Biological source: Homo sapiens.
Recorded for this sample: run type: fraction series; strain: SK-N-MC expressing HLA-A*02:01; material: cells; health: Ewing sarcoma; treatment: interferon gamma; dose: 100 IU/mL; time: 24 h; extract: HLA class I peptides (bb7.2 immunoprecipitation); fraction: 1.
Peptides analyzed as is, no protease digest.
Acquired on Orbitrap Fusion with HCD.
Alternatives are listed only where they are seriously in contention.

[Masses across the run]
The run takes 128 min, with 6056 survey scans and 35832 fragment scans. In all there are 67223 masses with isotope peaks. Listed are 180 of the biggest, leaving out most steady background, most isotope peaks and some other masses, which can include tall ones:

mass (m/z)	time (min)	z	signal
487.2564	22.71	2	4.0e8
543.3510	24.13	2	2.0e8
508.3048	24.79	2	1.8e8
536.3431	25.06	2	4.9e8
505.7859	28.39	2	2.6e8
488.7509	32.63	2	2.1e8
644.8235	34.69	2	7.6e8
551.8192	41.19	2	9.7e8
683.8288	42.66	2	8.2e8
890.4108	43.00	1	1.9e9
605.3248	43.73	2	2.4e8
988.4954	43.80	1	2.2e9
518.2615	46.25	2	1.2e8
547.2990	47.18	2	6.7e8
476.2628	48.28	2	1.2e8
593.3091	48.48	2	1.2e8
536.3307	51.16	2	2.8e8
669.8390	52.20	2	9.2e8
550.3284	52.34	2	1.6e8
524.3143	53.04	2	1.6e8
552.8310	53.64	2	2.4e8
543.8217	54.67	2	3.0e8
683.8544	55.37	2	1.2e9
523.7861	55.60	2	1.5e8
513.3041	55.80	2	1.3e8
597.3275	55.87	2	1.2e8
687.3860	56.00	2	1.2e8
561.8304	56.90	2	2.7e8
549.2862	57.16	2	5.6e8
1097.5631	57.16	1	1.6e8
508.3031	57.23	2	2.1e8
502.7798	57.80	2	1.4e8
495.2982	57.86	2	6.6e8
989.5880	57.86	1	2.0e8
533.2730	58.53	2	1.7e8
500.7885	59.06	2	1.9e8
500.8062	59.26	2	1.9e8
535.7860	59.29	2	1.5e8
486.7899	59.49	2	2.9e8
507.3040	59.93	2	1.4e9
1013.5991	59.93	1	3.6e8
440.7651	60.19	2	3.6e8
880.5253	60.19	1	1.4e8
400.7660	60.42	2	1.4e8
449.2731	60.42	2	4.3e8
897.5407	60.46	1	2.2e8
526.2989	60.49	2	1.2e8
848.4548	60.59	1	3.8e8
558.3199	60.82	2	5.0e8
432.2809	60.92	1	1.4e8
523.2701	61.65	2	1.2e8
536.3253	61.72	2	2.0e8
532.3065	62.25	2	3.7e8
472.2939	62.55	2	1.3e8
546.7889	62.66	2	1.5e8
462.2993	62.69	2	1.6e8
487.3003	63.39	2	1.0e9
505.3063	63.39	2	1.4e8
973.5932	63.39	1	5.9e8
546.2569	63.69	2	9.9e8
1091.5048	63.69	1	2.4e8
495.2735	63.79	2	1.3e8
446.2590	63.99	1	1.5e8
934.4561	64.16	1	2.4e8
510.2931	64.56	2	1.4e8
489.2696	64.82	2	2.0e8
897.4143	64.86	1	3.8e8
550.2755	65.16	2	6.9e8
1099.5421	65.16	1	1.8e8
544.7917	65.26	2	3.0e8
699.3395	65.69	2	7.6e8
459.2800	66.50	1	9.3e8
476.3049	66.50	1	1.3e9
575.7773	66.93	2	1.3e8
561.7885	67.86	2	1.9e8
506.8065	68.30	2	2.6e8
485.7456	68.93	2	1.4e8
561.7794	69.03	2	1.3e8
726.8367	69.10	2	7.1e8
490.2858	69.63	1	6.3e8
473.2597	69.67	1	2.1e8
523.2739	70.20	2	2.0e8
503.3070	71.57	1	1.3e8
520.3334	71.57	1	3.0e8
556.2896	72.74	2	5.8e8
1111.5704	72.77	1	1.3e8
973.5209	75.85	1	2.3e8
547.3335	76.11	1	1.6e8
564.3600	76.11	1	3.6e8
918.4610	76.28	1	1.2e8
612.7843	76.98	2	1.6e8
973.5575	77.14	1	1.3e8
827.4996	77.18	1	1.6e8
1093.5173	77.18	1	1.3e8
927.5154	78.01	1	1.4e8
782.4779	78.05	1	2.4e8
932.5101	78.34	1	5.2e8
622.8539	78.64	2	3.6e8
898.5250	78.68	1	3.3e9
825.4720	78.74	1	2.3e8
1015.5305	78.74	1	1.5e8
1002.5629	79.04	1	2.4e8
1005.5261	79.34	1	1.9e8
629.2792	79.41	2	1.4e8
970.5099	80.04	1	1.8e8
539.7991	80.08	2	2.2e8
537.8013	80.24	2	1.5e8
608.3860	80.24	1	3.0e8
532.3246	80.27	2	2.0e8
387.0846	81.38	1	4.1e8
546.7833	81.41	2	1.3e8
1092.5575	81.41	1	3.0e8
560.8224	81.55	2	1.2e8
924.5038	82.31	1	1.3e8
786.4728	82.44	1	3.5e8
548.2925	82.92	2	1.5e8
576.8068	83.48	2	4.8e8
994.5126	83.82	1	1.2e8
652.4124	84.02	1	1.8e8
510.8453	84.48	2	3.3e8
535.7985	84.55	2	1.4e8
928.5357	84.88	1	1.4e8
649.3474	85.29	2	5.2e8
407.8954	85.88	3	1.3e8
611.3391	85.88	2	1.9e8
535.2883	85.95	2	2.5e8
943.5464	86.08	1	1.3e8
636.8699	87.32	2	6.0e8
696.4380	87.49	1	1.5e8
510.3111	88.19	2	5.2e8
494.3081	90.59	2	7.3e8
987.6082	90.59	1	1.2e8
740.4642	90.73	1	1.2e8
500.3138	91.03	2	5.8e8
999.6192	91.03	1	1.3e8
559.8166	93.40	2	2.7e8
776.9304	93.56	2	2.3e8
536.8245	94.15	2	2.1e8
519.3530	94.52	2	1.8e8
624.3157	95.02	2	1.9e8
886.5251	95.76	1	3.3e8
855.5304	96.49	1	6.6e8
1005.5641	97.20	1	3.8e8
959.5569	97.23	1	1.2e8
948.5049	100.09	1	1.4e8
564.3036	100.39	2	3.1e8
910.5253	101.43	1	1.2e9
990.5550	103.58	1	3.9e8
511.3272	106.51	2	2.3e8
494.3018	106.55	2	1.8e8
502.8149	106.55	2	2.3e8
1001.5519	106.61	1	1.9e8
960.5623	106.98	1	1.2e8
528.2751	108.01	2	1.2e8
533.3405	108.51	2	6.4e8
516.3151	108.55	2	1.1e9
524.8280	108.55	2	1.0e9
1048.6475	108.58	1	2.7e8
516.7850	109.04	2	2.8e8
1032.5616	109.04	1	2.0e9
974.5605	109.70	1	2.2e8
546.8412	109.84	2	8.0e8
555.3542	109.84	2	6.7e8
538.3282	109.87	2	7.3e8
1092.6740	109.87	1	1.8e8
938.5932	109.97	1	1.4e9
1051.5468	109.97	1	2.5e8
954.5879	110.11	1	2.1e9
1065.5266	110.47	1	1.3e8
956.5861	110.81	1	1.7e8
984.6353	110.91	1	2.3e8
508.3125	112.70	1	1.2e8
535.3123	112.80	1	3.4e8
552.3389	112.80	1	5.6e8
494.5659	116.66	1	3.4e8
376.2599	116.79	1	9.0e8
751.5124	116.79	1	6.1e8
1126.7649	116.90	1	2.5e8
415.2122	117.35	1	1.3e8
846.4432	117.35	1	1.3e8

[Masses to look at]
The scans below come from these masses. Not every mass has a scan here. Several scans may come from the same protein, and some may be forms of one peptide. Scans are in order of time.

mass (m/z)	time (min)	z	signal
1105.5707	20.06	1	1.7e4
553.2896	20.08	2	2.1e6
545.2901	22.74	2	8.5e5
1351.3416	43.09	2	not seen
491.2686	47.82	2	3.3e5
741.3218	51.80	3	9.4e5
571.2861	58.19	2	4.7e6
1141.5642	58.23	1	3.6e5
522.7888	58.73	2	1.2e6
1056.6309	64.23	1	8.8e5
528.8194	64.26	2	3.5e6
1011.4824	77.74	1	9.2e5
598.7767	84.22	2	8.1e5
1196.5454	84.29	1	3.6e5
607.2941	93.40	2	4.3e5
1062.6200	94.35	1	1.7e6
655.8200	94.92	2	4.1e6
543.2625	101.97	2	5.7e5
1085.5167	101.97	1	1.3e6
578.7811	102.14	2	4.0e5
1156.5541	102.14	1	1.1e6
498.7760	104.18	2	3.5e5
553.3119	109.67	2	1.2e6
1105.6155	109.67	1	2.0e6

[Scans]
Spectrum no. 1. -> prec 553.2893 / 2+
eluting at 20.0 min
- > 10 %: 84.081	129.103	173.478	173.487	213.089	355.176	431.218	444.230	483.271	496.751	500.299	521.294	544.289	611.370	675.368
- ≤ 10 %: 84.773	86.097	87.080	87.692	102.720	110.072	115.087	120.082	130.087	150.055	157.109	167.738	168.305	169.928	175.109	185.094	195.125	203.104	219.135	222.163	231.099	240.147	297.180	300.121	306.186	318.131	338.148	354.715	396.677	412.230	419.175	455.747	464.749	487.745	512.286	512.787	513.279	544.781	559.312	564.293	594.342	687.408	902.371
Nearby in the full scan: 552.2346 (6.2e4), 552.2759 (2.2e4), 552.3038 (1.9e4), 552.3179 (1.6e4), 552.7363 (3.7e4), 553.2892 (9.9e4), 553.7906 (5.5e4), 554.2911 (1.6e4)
Putative peptide: RM[Oxidation]DKKPDSL
Match confidence: very strong, 98%
Marked peaks:
| m/z | ion |
|---|---|
| 521.294 | parent-CH4SO^2+ |
| 611.370 | b5-CH4SO |
| 431.218 | y4 |
| 355.176 | b3-CH4SO |
| 675.368 | b5 |
| 84.081 | imm(K-NH3) |
| 544.289 | parent-H2O^2+ |
| 444.230 | b7^2+ |
| 483.271 | b4-CH4SO |
| 487.745 | b8^2+ |
| 419.175 | b3 |
| 219.135 | y2 |
| 544.781 | parent-NH3^2+ |
| 687.408 | y6 |
| 86.097 | imm(L/I) |
| 559.312 | y5 |
| 240.147 | b2-CH4SO |

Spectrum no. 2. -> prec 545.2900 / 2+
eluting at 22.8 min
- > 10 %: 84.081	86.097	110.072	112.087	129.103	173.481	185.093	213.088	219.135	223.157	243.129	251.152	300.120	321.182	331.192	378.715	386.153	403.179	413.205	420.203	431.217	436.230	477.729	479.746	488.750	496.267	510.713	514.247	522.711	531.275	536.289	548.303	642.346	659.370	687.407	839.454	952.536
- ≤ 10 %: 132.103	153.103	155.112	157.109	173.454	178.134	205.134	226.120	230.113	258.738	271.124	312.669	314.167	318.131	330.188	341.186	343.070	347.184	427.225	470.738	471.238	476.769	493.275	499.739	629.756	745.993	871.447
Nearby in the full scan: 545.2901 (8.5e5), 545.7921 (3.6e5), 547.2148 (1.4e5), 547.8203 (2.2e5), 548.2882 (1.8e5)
Against scan 1, this peptide measures about 16.00 Da lighter. Recurring here: scan 1's y2, y4 and y6. Shifted by that mass, divided by the ion's charge: scan 1's b3 to 403.179, b5 to 659.370, b7^2+ to 436.230, b8^2+ to 479.746.
Putative peptide: RMDKKPDSL
Match confidence: very strong, 99%
Marked peaks:
| m/z | ion |
|---|---|
| 659.370 | b5 |
| 403.179 | b3 |
| 436.230 | b7^2+ |
| 213.088 | internal PD |
| 431.217 | y4 |
| 84.081 | imm(K-NH3) |
| 536.289 | parent-H2O^2+ |
| 479.746 | b8^2+ |
| 531.275 | b4 |
| 642.346 | b5-NH3 |
| 185.093 | internal PD-CO |
| 86.097 | imm(L/I) |
| 386.153 | b3-NH3 |
| 112.087 | imm(R-NH3) |
| 413.205 | y4-H2O |
| 300.120 | internal PDS |
| 321.182 | b5-H2O^2+ |
| 219.135 | y2 |
| 378.715 | b6^2+ |
| 514.247 | b4-NH3 |
| 687.407 | y6 |
| 427.225 | b7-H2O^2+ |
| 330.188 | b5^2+ |
| 871.447 | b7 |
| 132.103 | y1 |
| 271.124 | b2-NH3 |
| 471.238 | b8-H2O^2+ 13C |
| 470.738 | b8-H2O^2+ |
| 341.186 | internal KPD |

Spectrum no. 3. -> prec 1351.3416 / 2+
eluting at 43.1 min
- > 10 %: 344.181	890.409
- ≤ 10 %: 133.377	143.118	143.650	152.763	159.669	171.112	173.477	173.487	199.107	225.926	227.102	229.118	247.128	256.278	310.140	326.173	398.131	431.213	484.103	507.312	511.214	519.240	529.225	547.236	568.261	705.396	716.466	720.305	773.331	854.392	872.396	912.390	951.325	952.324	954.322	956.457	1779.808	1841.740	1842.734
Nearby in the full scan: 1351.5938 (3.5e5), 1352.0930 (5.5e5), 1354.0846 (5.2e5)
Putative peptide: none found

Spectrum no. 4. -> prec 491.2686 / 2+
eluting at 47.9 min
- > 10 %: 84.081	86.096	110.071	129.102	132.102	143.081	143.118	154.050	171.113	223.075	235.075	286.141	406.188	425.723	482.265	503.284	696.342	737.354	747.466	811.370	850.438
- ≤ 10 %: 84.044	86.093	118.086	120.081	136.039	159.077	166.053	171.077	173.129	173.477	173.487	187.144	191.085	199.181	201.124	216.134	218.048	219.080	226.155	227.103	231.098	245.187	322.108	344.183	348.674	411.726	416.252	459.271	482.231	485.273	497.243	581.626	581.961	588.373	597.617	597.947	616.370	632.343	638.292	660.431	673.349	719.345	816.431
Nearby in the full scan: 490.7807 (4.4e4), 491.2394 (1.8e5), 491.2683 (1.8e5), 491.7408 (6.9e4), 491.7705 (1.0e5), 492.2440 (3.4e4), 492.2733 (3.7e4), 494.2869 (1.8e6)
Putative peptide: SM[Oxidation]SSSKLLL
Match confidence: very strong, 98%
Marked peaks:
| m/z | ion |
|---|---|
| 86.096 | imm(L/I) |
| 84.081 | imm(K-NH3) |
| 747.466 | y7 |
| 132.102 | y1 |
| 235.075 | b2 |
| 737.354 | b7 |
| 425.723 | b8^2+ |
| 850.438 | b8 |
| 482.265 | parent-H2O^2+ |
| 245.187 | y2 |
| 171.077 | b2-CH4SO |
| 459.271 | parent-CH4SO^2+ |
| 660.431 | y6 |
| 322.108 | b3 |
| 673.349 | b7-CH4SO |
| 719.345 | b7-H2O |
| 416.252 | internal SSKL |

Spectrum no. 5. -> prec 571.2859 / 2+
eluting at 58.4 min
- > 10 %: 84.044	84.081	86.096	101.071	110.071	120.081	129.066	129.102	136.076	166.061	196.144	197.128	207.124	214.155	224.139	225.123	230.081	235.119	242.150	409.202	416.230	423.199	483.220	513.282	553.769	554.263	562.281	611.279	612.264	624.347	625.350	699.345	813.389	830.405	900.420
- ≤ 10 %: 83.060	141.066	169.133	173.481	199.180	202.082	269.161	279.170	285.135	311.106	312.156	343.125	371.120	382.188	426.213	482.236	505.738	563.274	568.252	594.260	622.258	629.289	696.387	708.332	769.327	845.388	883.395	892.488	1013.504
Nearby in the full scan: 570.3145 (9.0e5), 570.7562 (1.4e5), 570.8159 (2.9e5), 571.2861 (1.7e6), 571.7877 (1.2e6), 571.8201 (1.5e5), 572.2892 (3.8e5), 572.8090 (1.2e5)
Putative peptide: QLSNGEPHFL
Match confidence: very strong, 99%
Marked peaks:
| m/z | ion |
|---|---|
| 562.281 | parent-H2O^2+ |
| 513.282 | y4 |
| 235.119 | internal PH |
| 900.420 | y8 |
| 110.071 | imm(H) |
| 214.155 | a2 |
| 86.096 | imm(L/I) |
| 120.081 | imm(F) |
| 611.279 | b6-H2O |
| 207.124 | internal PH-CO |
| 84.044 | imm(E-H2O) |
| 699.345 | y6 |
| 423.199 | b8-H2O^2+ |
| 242.150 | b2 |
| 416.230 | y3 |
| 225.123 | b2-NH3 |
| 101.071 | a1 |
| 612.264 | b6-NH3 |
| 224.139 | b2-H2O |
| 813.389 | y7 |
| 483.220 | b5-NH3 |
| 279.170 | y2 |
| 382.188 | internal PHF |
| 202.082 | internal SN |
| 883.395 | y8-NH3 |
| 708.332 | b7-H2O |
| 285.135 | internal HF |
| 312.156 | b3-NH3 |
| 845.388 | b8-H2O |
| 505.738 | b9^2+ |
| 629.289 | b6 |
| 482.236 | b5-H2O |
| 1013.504 | y9 |

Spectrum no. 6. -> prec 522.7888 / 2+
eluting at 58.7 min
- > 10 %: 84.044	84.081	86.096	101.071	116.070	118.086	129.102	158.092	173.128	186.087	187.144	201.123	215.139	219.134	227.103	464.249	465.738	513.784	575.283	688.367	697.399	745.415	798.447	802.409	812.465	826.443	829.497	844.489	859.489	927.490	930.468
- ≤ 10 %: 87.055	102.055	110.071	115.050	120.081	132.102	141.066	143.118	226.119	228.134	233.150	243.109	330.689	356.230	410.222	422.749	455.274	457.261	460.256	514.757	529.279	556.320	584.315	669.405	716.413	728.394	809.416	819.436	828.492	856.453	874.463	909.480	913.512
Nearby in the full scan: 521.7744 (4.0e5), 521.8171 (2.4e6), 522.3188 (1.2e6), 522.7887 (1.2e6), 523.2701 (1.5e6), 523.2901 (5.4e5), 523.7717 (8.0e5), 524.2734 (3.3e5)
Putative peptide: NALRELETV
Match confidence: very strong, 99%
Marked peaks:
| m/z | ion |
|---|---|
| 86.096 | imm(L/I) |
| 826.443 | b7 |
| 219.134 | y2 |
| 513.784 | parent-H2O^2+ |
| 201.123 | y2-H2O |
| 84.044 | imm(E-H2O) |
| 464.249 | b8^2+ |
| 118.086 | y1 |
| 859.489 | y7 |
| 927.490 | b8 |
| 186.087 | b2 |
| 697.399 | b6 |
| 158.092 | a2 |
| 798.447 | a7 |
| 87.055 | a1 |
| 584.315 | b5 |
| 669.405 | a6 |
| 102.055 | imm(E) |
| 909.480 | b8-H2O |
| 728.394 | y6-H2O |
| 809.416 | b7-NH3 |
| 556.320 | a5 |
| 455.274 | b4 |

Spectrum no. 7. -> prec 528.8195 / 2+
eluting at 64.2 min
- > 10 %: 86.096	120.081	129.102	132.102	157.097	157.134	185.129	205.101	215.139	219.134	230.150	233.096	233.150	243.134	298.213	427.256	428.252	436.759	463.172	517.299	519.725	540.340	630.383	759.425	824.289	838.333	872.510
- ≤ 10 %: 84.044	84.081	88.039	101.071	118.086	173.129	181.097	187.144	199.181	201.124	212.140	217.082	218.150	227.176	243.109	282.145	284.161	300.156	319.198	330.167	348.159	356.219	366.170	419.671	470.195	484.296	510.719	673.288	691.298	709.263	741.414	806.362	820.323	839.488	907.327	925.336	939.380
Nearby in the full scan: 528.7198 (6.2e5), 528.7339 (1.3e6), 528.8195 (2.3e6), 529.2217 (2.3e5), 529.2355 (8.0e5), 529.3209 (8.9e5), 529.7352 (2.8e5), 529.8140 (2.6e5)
Putative peptide: ALLELPTTKA
Match confidence: very strong, 98%
Marked peaks:
| m/z | ion |
|---|---|
| 86.096 | imm(L/I) |
| 157.134 | a2 |
| 872.510 | y8 |
| 517.299 | y5 |
| 185.129 | b2 |
| 759.425 | y7 |
| 630.383 | y6 |
| 436.759 | y8^2+ |
| 243.134 | internal LE |
| 428.252 | internal PTTK |
| 298.213 | b3 |
| 215.139 | internal LE-CO |
| 540.340 | b5 |
| 427.256 | b4 |
| 230.150 | internal TK |
| 218.150 | y2 |
| 319.198 | y3 |
| 282.145 | internal PTT-H2O |
| 199.181 | internal LL-CO |
| 201.124 | y2-NH3 |
| 484.296 | b9^2+ |
| 84.081 | imm(K-NH3) |
| 356.219 | internal LLE |
| 84.044 | imm(E-H2O) |
| 741.414 | y7-H2O |
| 227.176 | internal LL |
| 212.140 | internal TK-H2O |
| 300.156 | internal PTT |
| 839.488 | b8 |
Likely also present: TMEDTLM[Oxidation]TV (2+, m/z 528.73): y1 118.086, y2 219.134, b2 233.096, y3 366.170, b6 691.298, b7 838.333, b8 939.380

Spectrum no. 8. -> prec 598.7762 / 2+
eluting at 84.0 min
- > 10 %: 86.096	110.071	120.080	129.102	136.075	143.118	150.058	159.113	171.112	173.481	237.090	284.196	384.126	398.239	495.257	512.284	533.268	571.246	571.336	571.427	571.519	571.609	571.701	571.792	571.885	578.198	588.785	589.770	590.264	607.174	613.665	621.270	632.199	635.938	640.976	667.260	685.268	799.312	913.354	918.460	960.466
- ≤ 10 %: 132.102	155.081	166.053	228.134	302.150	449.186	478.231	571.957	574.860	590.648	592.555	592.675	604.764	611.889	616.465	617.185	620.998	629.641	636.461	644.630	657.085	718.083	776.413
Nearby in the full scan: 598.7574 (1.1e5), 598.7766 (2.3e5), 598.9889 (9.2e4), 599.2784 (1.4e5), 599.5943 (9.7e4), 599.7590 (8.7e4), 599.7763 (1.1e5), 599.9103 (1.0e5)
Putative peptide: GLLNNPGFM[Oxidation]SM
Match confidence: very strong, 99%
Marked peaks:
| m/z | ion |
|---|---|
| 685.268 | y6 |
| 86.096 | imm(L/I) |
| 120.080 | imm(F) |
| 590.264 | parent-NH3^2+ |
| 512.284 | b5 |
| 799.312 | y7 |
| 237.090 | y2 |
| 143.118 | a2 |
| 398.239 | b4 |
| 150.058 | y1 |
| 495.257 | b5-NH3 |
| 621.270 | y6-CH4SO |
| 171.112 | b2 |
| 284.196 | b3 |
| 960.466 | b9 |
| 384.126 | y3 |
| 913.354 | y8 |
| 589.770 | parent-H2O^2+ |
| 667.260 | y6-H2O |
| 302.150 | internal PGF |
| 228.134 | internal LN |
| 449.186 | internal PGFM[Oxidation] |
| 155.081 | internal PG |

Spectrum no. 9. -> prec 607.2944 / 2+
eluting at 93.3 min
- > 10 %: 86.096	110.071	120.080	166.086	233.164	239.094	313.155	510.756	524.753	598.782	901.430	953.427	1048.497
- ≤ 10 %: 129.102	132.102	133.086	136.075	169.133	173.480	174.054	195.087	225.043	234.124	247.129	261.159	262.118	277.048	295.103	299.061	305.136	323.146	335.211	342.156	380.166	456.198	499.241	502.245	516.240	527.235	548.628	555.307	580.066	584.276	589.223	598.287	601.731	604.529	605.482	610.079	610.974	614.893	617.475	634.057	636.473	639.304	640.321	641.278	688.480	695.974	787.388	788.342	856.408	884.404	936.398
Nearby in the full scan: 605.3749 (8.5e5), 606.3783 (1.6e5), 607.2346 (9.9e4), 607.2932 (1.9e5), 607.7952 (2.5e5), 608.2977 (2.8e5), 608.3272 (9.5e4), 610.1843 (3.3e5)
Putative peptide: FLGQHGFNFF
Match confidence: very strong, 99%
Marked peaks:
| m/z | ion |
|---|---|
| 120.080 | imm(F) |
| 901.430 | b8 |
| 233.164 | a2 |
| 86.096 | imm(L/I) |
| 524.753 | b9^2+ |
| 953.427 | y8 |
| 166.086 | y1 |
| 110.071 | imm(H) |
| 1048.497 | b9 |
| 313.155 | y2 |
| 598.782 | parent-NH3^2+ |
| 516.240 | b9-NH3^2+ |
| 261.159 | b2 |
| 598.287 | parent-H2O^2+ |
| 195.087 | internal HG |
| 787.388 | b7 |
| 884.404 | b8-NH3 |
| 936.398 | y8-NH3 |
| 380.166 | internal GQHG |
| 456.198 | internal HGFN |
| 323.146 | internal GQH |
| 640.321 | b6 |
| 234.124 | internal FN-CO |
| 342.156 | internal HGF |
| 262.118 | internal FN |

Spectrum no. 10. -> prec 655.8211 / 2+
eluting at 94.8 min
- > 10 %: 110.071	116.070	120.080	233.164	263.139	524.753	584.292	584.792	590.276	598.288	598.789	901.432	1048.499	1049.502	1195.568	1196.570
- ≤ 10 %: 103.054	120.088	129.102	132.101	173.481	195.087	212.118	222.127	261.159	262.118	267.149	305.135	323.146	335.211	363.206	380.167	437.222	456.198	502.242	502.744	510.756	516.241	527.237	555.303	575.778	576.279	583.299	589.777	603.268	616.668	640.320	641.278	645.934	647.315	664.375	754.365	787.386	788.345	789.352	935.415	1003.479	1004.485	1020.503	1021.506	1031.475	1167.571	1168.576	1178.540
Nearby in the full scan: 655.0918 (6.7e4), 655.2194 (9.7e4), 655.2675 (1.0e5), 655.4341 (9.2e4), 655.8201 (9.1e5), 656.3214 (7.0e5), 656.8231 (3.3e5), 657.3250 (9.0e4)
Relative to scan 9, this peptide measures about 97.05 Da heavier. Recurring here: that scan's b2, b6, b7, b8, b9 and b9^2+. Shifted by that mass: that scan's y1 to 263.139 (y2 here).
Putative peptide: FLGQHGFNFFP
Match confidence: very strong, 99%
Marked peaks:
| m/z | ion |
|---|---|
| 120.080 | imm(F) |
| 116.070 | y1 |
| 1196.570 | b10 13C |
| 1195.568 | b10 |
| 1049.502 | b9 13C |
| 598.789 | b10^2+ 13C |
| 1048.499 | b9 |
| 598.288 | b10^2+ |
| 263.139 | y2 |
| 901.432 | b8 |
| 110.071 | imm(H) |
| 233.164 | a2 |
| 524.753 | b9^2+ |
| 590.276 | b10-NH3^2+ 13C |
| 589.777 | b10-NH3^2+ |
| 1021.506 | a9 13C |
| 1020.503 | a9 |
| 456.198 | internal HGFN |
| 787.386 | b7 |
| 1168.576 | a10 13C |
| 261.159 | b2 |
| 195.087 | internal HG |
| 640.320 | b6 |
| 1031.475 | b9-NH3 |
| 323.146 | internal GQH |
| 583.299 | b5 |
| 1167.571 | a10 |
| 555.303 | a5 |
| 516.241 | b9-NH3^2+ |
| 1178.540 | b10-NH3 |
| 380.167 | internal GQHG |
| 262.118 | internal FN |

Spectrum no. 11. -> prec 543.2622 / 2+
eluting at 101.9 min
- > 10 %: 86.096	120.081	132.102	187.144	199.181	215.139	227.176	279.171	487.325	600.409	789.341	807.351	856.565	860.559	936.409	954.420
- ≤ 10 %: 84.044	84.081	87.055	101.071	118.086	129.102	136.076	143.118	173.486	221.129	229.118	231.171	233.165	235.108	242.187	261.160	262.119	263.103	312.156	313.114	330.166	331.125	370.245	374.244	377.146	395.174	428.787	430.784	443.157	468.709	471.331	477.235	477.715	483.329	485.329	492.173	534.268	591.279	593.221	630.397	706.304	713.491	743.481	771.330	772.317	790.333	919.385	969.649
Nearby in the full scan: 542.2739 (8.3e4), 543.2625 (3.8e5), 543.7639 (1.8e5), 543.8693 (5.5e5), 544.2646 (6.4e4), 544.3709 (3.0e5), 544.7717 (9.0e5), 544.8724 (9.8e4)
Putative peptide: TLDFNDTFL
Match confidence: very strong, 99%
Marked peaks:
| m/z | ion |
|---|---|
| 120.081 | imm(F) |
| 86.096 | imm(L/I) |
| 132.102 | y1 |
| 187.144 | a2 |
| 279.171 | y2 |
| 954.420 | b8 |
| 807.351 | b7 |
| 789.341 | b7-H2O |
| 936.409 | b8-H2O |
| 215.139 | b2 |
| 235.108 | internal DF-CO |
| 330.166 | b3 |
| 706.304 | b6 |
| 261.160 | y2-H2O |
| 790.333 | b7-NH3 |
| 377.146 | internal DFN |
| 492.173 | internal DFND |
| 313.114 | internal NDT-H2O |
| 263.103 | internal DF |
| 87.055 | imm(N) |
| 477.235 | b4 |
| 591.279 | b5 |
| 312.156 | b3-H2O |
| 229.118 | internal LD |
| 262.119 | internal FN |
| 331.125 | internal NDT |
Likely also present: LLFILKQLV (2+, m/z 543.87): y1 118.086, b2 227.176, y2 231.171, b3 374.244, b4 487.325, b5 600.409, y6 713.491, b7 856.565, y7 860.559, b8 969.649

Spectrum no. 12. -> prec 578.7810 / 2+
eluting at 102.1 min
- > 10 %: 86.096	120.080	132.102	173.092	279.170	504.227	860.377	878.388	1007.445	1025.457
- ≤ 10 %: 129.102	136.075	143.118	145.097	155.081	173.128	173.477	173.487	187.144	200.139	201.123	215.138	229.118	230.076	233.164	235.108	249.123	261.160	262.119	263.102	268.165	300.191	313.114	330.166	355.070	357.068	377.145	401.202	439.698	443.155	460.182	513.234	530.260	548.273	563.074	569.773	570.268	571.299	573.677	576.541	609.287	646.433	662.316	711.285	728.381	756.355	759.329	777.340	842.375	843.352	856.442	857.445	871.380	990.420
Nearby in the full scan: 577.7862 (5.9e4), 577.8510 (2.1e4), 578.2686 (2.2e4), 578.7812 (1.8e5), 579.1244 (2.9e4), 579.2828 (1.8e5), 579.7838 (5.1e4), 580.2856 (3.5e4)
Against scan 11, this peptide measures about 71.04 Da heavier. Recurring here: scan 11's y1 and y2. Shifted by that mass: that scan's b3 to 401.202 (b4 here), b4 to 548.273 (b5 here), b5 to 662.316 (b6 here), b6 to 777.340 (b7 here), b7 to 878.388 (b8 here).
Putative peptide: ATLDFNDTFL
Match confidence: very strong, 99%
Marked peaks:
| m/z | ion |
|---|---|
| 120.080 | imm(F) |
| 132.102 | y1 |
| 86.096 | imm(L/I) |
| 1025.457 | b9 |
| 279.170 | y2 |
| 878.388 | b8 |
| 1007.445 | b9-H2O |
| 860.377 | b8-H2O |
| 173.092 | b2 |
| 145.097 | a2 |
| 187.144 | internal TL-CO |
| 548.273 | b5 |
| 268.165 | b3-H2O |
| 401.202 | b4 |
| 777.340 | b7 |
| 570.268 | parent-NH3^2+ |
| 215.138 | internal TL |
| 235.108 | internal DF-CO |
| 609.287 | y5 |
| 230.076 | internal ND |
| 229.118 | internal LD |
| 377.145 | internal DFN |
| 662.316 | b6 |
| 569.773 | parent-H2O^2+ |
| 530.260 | b5-H2O |
| 261.160 | y2-H2O |
| 249.123 | internal TF |
| 330.166 | internal TLD |
| 756.355 | y6 |
| 871.380 | y7 |
| 155.081 | b2-H2O |
| 201.123 | internal LD-CO |
| 262.119 | internal FN |
| 263.102 | internal DF |
| 759.329 | b7-H2O |

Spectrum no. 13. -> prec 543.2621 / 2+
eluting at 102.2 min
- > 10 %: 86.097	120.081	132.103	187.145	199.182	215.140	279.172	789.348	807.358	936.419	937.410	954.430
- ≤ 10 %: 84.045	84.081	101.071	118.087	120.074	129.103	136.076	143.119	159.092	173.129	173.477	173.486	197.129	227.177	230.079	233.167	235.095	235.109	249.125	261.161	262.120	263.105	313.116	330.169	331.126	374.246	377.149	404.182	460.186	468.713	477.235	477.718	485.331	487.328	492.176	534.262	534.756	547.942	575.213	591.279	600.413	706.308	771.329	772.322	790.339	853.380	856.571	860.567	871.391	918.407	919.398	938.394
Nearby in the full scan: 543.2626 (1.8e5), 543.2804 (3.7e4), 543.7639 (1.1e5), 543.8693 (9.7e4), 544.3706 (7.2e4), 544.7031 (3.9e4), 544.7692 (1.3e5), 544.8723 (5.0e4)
The same precursor as scan 11 and at about the same time. Shared peaks include scan 11's b3, b4, b5, b6, b7, b8, y1 and y2.
Putative peptide: TLDFNDTFL
Match confidence: very strong, 99%
Marked peaks:
| m/z | ion |
|---|---|
| 120.081 | imm(F) |
| 86.097 | imm(L/I) |
| 132.103 | y1 |
| 187.145 | a2 |
| 279.172 | y2 |
| 954.430 | b8 |
| 807.358 | b7 |
| 215.140 | b2 |
| 936.419 | b8-H2O |
| 789.348 | b7-H2O |
| 937.410 | b8-NH3 |
| 330.169 | b3 |
| 235.109 | internal DF-CO |
| 790.339 | b7-NH3 |
| 534.262 | parent-H2O^2+ |
| 706.308 | b6 |
| 377.149 | internal DFN |
| 263.105 | internal DF |
| 492.176 | internal DFND |
| 230.079 | internal ND |
| 477.235 | b4 |
| 249.125 | internal TF |
| 262.120 | internal FN |
| 591.279 | b5 |
| 871.391 | y7 |
| 261.161 | y2-H2O |
| 313.116 | internal NDT-H2O |
| 853.380 | y7-H2O |
| 331.126 | internal NDT |
| 197.129 | b2-H2O |
| 534.756 | parent-NH3^2+ |
Likely also present: LLFILKQLV (2+, m/z 543.87): y1 118.087, b2 227.177, b3 374.246, b4 487.328, b5 600.413, b7 856.571, y7 860.567

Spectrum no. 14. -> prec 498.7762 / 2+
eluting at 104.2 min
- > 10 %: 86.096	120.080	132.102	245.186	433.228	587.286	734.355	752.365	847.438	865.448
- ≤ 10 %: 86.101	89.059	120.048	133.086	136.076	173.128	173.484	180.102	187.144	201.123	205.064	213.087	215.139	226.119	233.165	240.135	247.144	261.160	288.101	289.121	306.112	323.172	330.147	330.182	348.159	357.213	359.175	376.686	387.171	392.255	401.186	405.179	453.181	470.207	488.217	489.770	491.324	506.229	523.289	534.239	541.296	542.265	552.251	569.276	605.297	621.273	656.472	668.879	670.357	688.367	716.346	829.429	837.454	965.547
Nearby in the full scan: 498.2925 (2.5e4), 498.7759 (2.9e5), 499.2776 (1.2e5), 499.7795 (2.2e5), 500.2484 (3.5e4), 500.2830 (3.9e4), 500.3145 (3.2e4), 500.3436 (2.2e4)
Putative peptide: SLM[Oxidation]GTVFLL
Match confidence: very strong, 99%
Marked peaks:
| m/z | ion |
|---|---|
| 86.096 | imm(L/I) |
| 132.102 | y1 |
| 752.365 | b7 |
| 120.080 | imm(F) |
| 865.448 | b8 |
| 734.355 | b7-H2O |
| 245.186 | y2 |
| 847.438 | b8-H2O |
| 587.286 | b6-H2O |
| 288.101 | internal M[Oxidation]GT-H2O |
| 173.128 | a2 |
| 605.297 | b6 |
| 488.217 | b5-H2O |
| 506.229 | b5 |
| 205.064 | internal M[Oxidation]G |
| 201.123 | b2 |
| 261.160 | internal FL |
| 233.165 | internal FL-CO |
| 688.367 | b7-CH4SO |
| 330.147 | b3-H2O |
| 489.770 | parent-H2O^2+ |
| 387.171 | b4-H2O |
| 392.255 | y3 |
| 306.112 | internal M[Oxidation]GT |
| 348.159 | b3 |
| 491.324 | y4 |
| 837.454 | a8 |
| 247.144 | internal VF |
| 405.179 | b4 |
| 541.296 | b6-CH4SO |

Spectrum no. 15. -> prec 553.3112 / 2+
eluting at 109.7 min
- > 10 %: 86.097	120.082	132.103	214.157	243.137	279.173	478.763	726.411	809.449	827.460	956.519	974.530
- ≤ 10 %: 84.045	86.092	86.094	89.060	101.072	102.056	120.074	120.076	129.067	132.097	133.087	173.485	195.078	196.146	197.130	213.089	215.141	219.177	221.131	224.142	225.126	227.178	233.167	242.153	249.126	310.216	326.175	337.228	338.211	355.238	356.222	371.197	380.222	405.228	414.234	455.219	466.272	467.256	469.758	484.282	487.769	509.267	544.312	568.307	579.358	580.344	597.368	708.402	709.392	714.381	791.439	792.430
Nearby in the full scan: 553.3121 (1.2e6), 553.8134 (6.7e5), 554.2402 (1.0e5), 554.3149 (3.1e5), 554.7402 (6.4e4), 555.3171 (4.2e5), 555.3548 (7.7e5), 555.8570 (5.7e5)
Putative peptide: QILEIETFI
Match confidence: very strong, 99%
Marked peaks:
| m/z | ion |
|---|---|
| 120.082 | imm(F) |
| 86.097 | imm(L/I) |
| 132.103 | y1 |
| 827.460 | b7 |
| 279.173 | y2 |
| 974.530 | b8 |
| 809.449 | b7-H2O |
| 243.137 | internal LE |
| 726.411 | b6 |
| 956.519 | b8-H2O |
| 214.157 | a2 |
| 484.282 | b4 |
| 544.312 | parent-H2O^2+ |
| 466.272 | b4-H2O |
| 597.368 | b5 |
| 221.131 | internal TF-CO |
| 242.153 | b2 |
| 467.256 | b4-NH3 |
| 338.211 | b3-NH3 |
| 102.056 | imm(E) |
| 380.222 | y3 |
| 355.238 | b3 |
| 356.222 | internal ILE |
| 249.126 | internal TF |
| 215.141 | internal LE-CO |
| 84.045 | imm(E-H2O) |
| 224.142 | b2-H2O |
| 509.267 | y4 |
| 579.358 | b5-H2O |
| 580.344 | b5-NH3 |
| 101.072 | a1 |
| 708.402 | b6-H2O |
| 337.228 | b3-H2O |
| 227.178 | internal IL |
| 225.126 | b2-NH3 |

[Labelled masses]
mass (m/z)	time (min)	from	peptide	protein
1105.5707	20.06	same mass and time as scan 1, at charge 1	RM[Oxidation]DKKPDSL	LRCH2
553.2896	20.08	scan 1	RM[Oxidation]DKKPDSL	LRCH2
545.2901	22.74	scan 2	RMDKKPDSL	LRCH2
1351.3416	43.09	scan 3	unknown	-
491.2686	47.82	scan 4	SM[Oxidation]SSSKLLL	TLN1
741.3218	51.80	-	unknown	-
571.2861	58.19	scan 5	QLSNGEPHFL	YTHDF2
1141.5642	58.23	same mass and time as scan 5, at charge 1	QLSNGEPHFL	YTHDF2
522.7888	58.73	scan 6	NALRELETV	TLN1 (or a close relative)
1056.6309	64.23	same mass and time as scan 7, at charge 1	ALLELPTTKA	LRCH2
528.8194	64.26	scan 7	ALLELPTTKA	LRCH2
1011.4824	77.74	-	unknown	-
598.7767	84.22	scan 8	GLLNNPGFM[Oxidation]SM	SGTA
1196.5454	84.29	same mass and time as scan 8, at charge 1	GLLNNPGFM[Oxidation]SM	SGTA
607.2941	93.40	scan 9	FLGQHGFNFF	YTHDF2 (or a close relative)
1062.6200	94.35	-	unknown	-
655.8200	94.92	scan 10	FLGQHGFNFFP	YTHDF2 (or a close relative)
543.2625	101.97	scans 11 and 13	TLDFNDTFL	AQR
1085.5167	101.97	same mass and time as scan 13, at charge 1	TLDFNDTFL	AQR
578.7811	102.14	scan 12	ATLDFNDTFL	AQR
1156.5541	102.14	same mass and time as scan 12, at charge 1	ATLDFNDTFL	AQR
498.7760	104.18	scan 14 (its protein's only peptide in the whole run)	SLM[Oxidation]GTVFLL	SAMD8 (rests on one peptide)
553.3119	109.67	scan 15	QILEIETFI	AQR
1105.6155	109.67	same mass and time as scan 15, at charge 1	QILEIETFI	AQR

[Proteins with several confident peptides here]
- Scans 1, 2 and 7: 2 peptides of Leucine-rich repeat and calponin homology domain-containing protein 2 (LRCH2, Q5VUJ6). These scans cover residues 308-316 and 750-759 of its 765 residues.
- Scans 4 and 6: 2 peptides of Talin-1 (TLN1, Q9Y490). These scans cover residues 1309-1317 and 1365-1373 of its 2541 residues. 1 of the peptides could also come from a close relative.
- Scans 5, 9 and 10: 3 peptides of YTH domain-containing family protein 2 (YTHDF2, Q9Y5A9). These scans cover residues 91-100 and 116-126 of its 579 residues. 2 of the peptides could also come from a close relative.
- Scans 11, 12, 13 and 15: 3 peptides of RNA helicase aquarius (AQR, O60306). These scans cover residues 710-719 and 1066-1074 of its 1485 residues.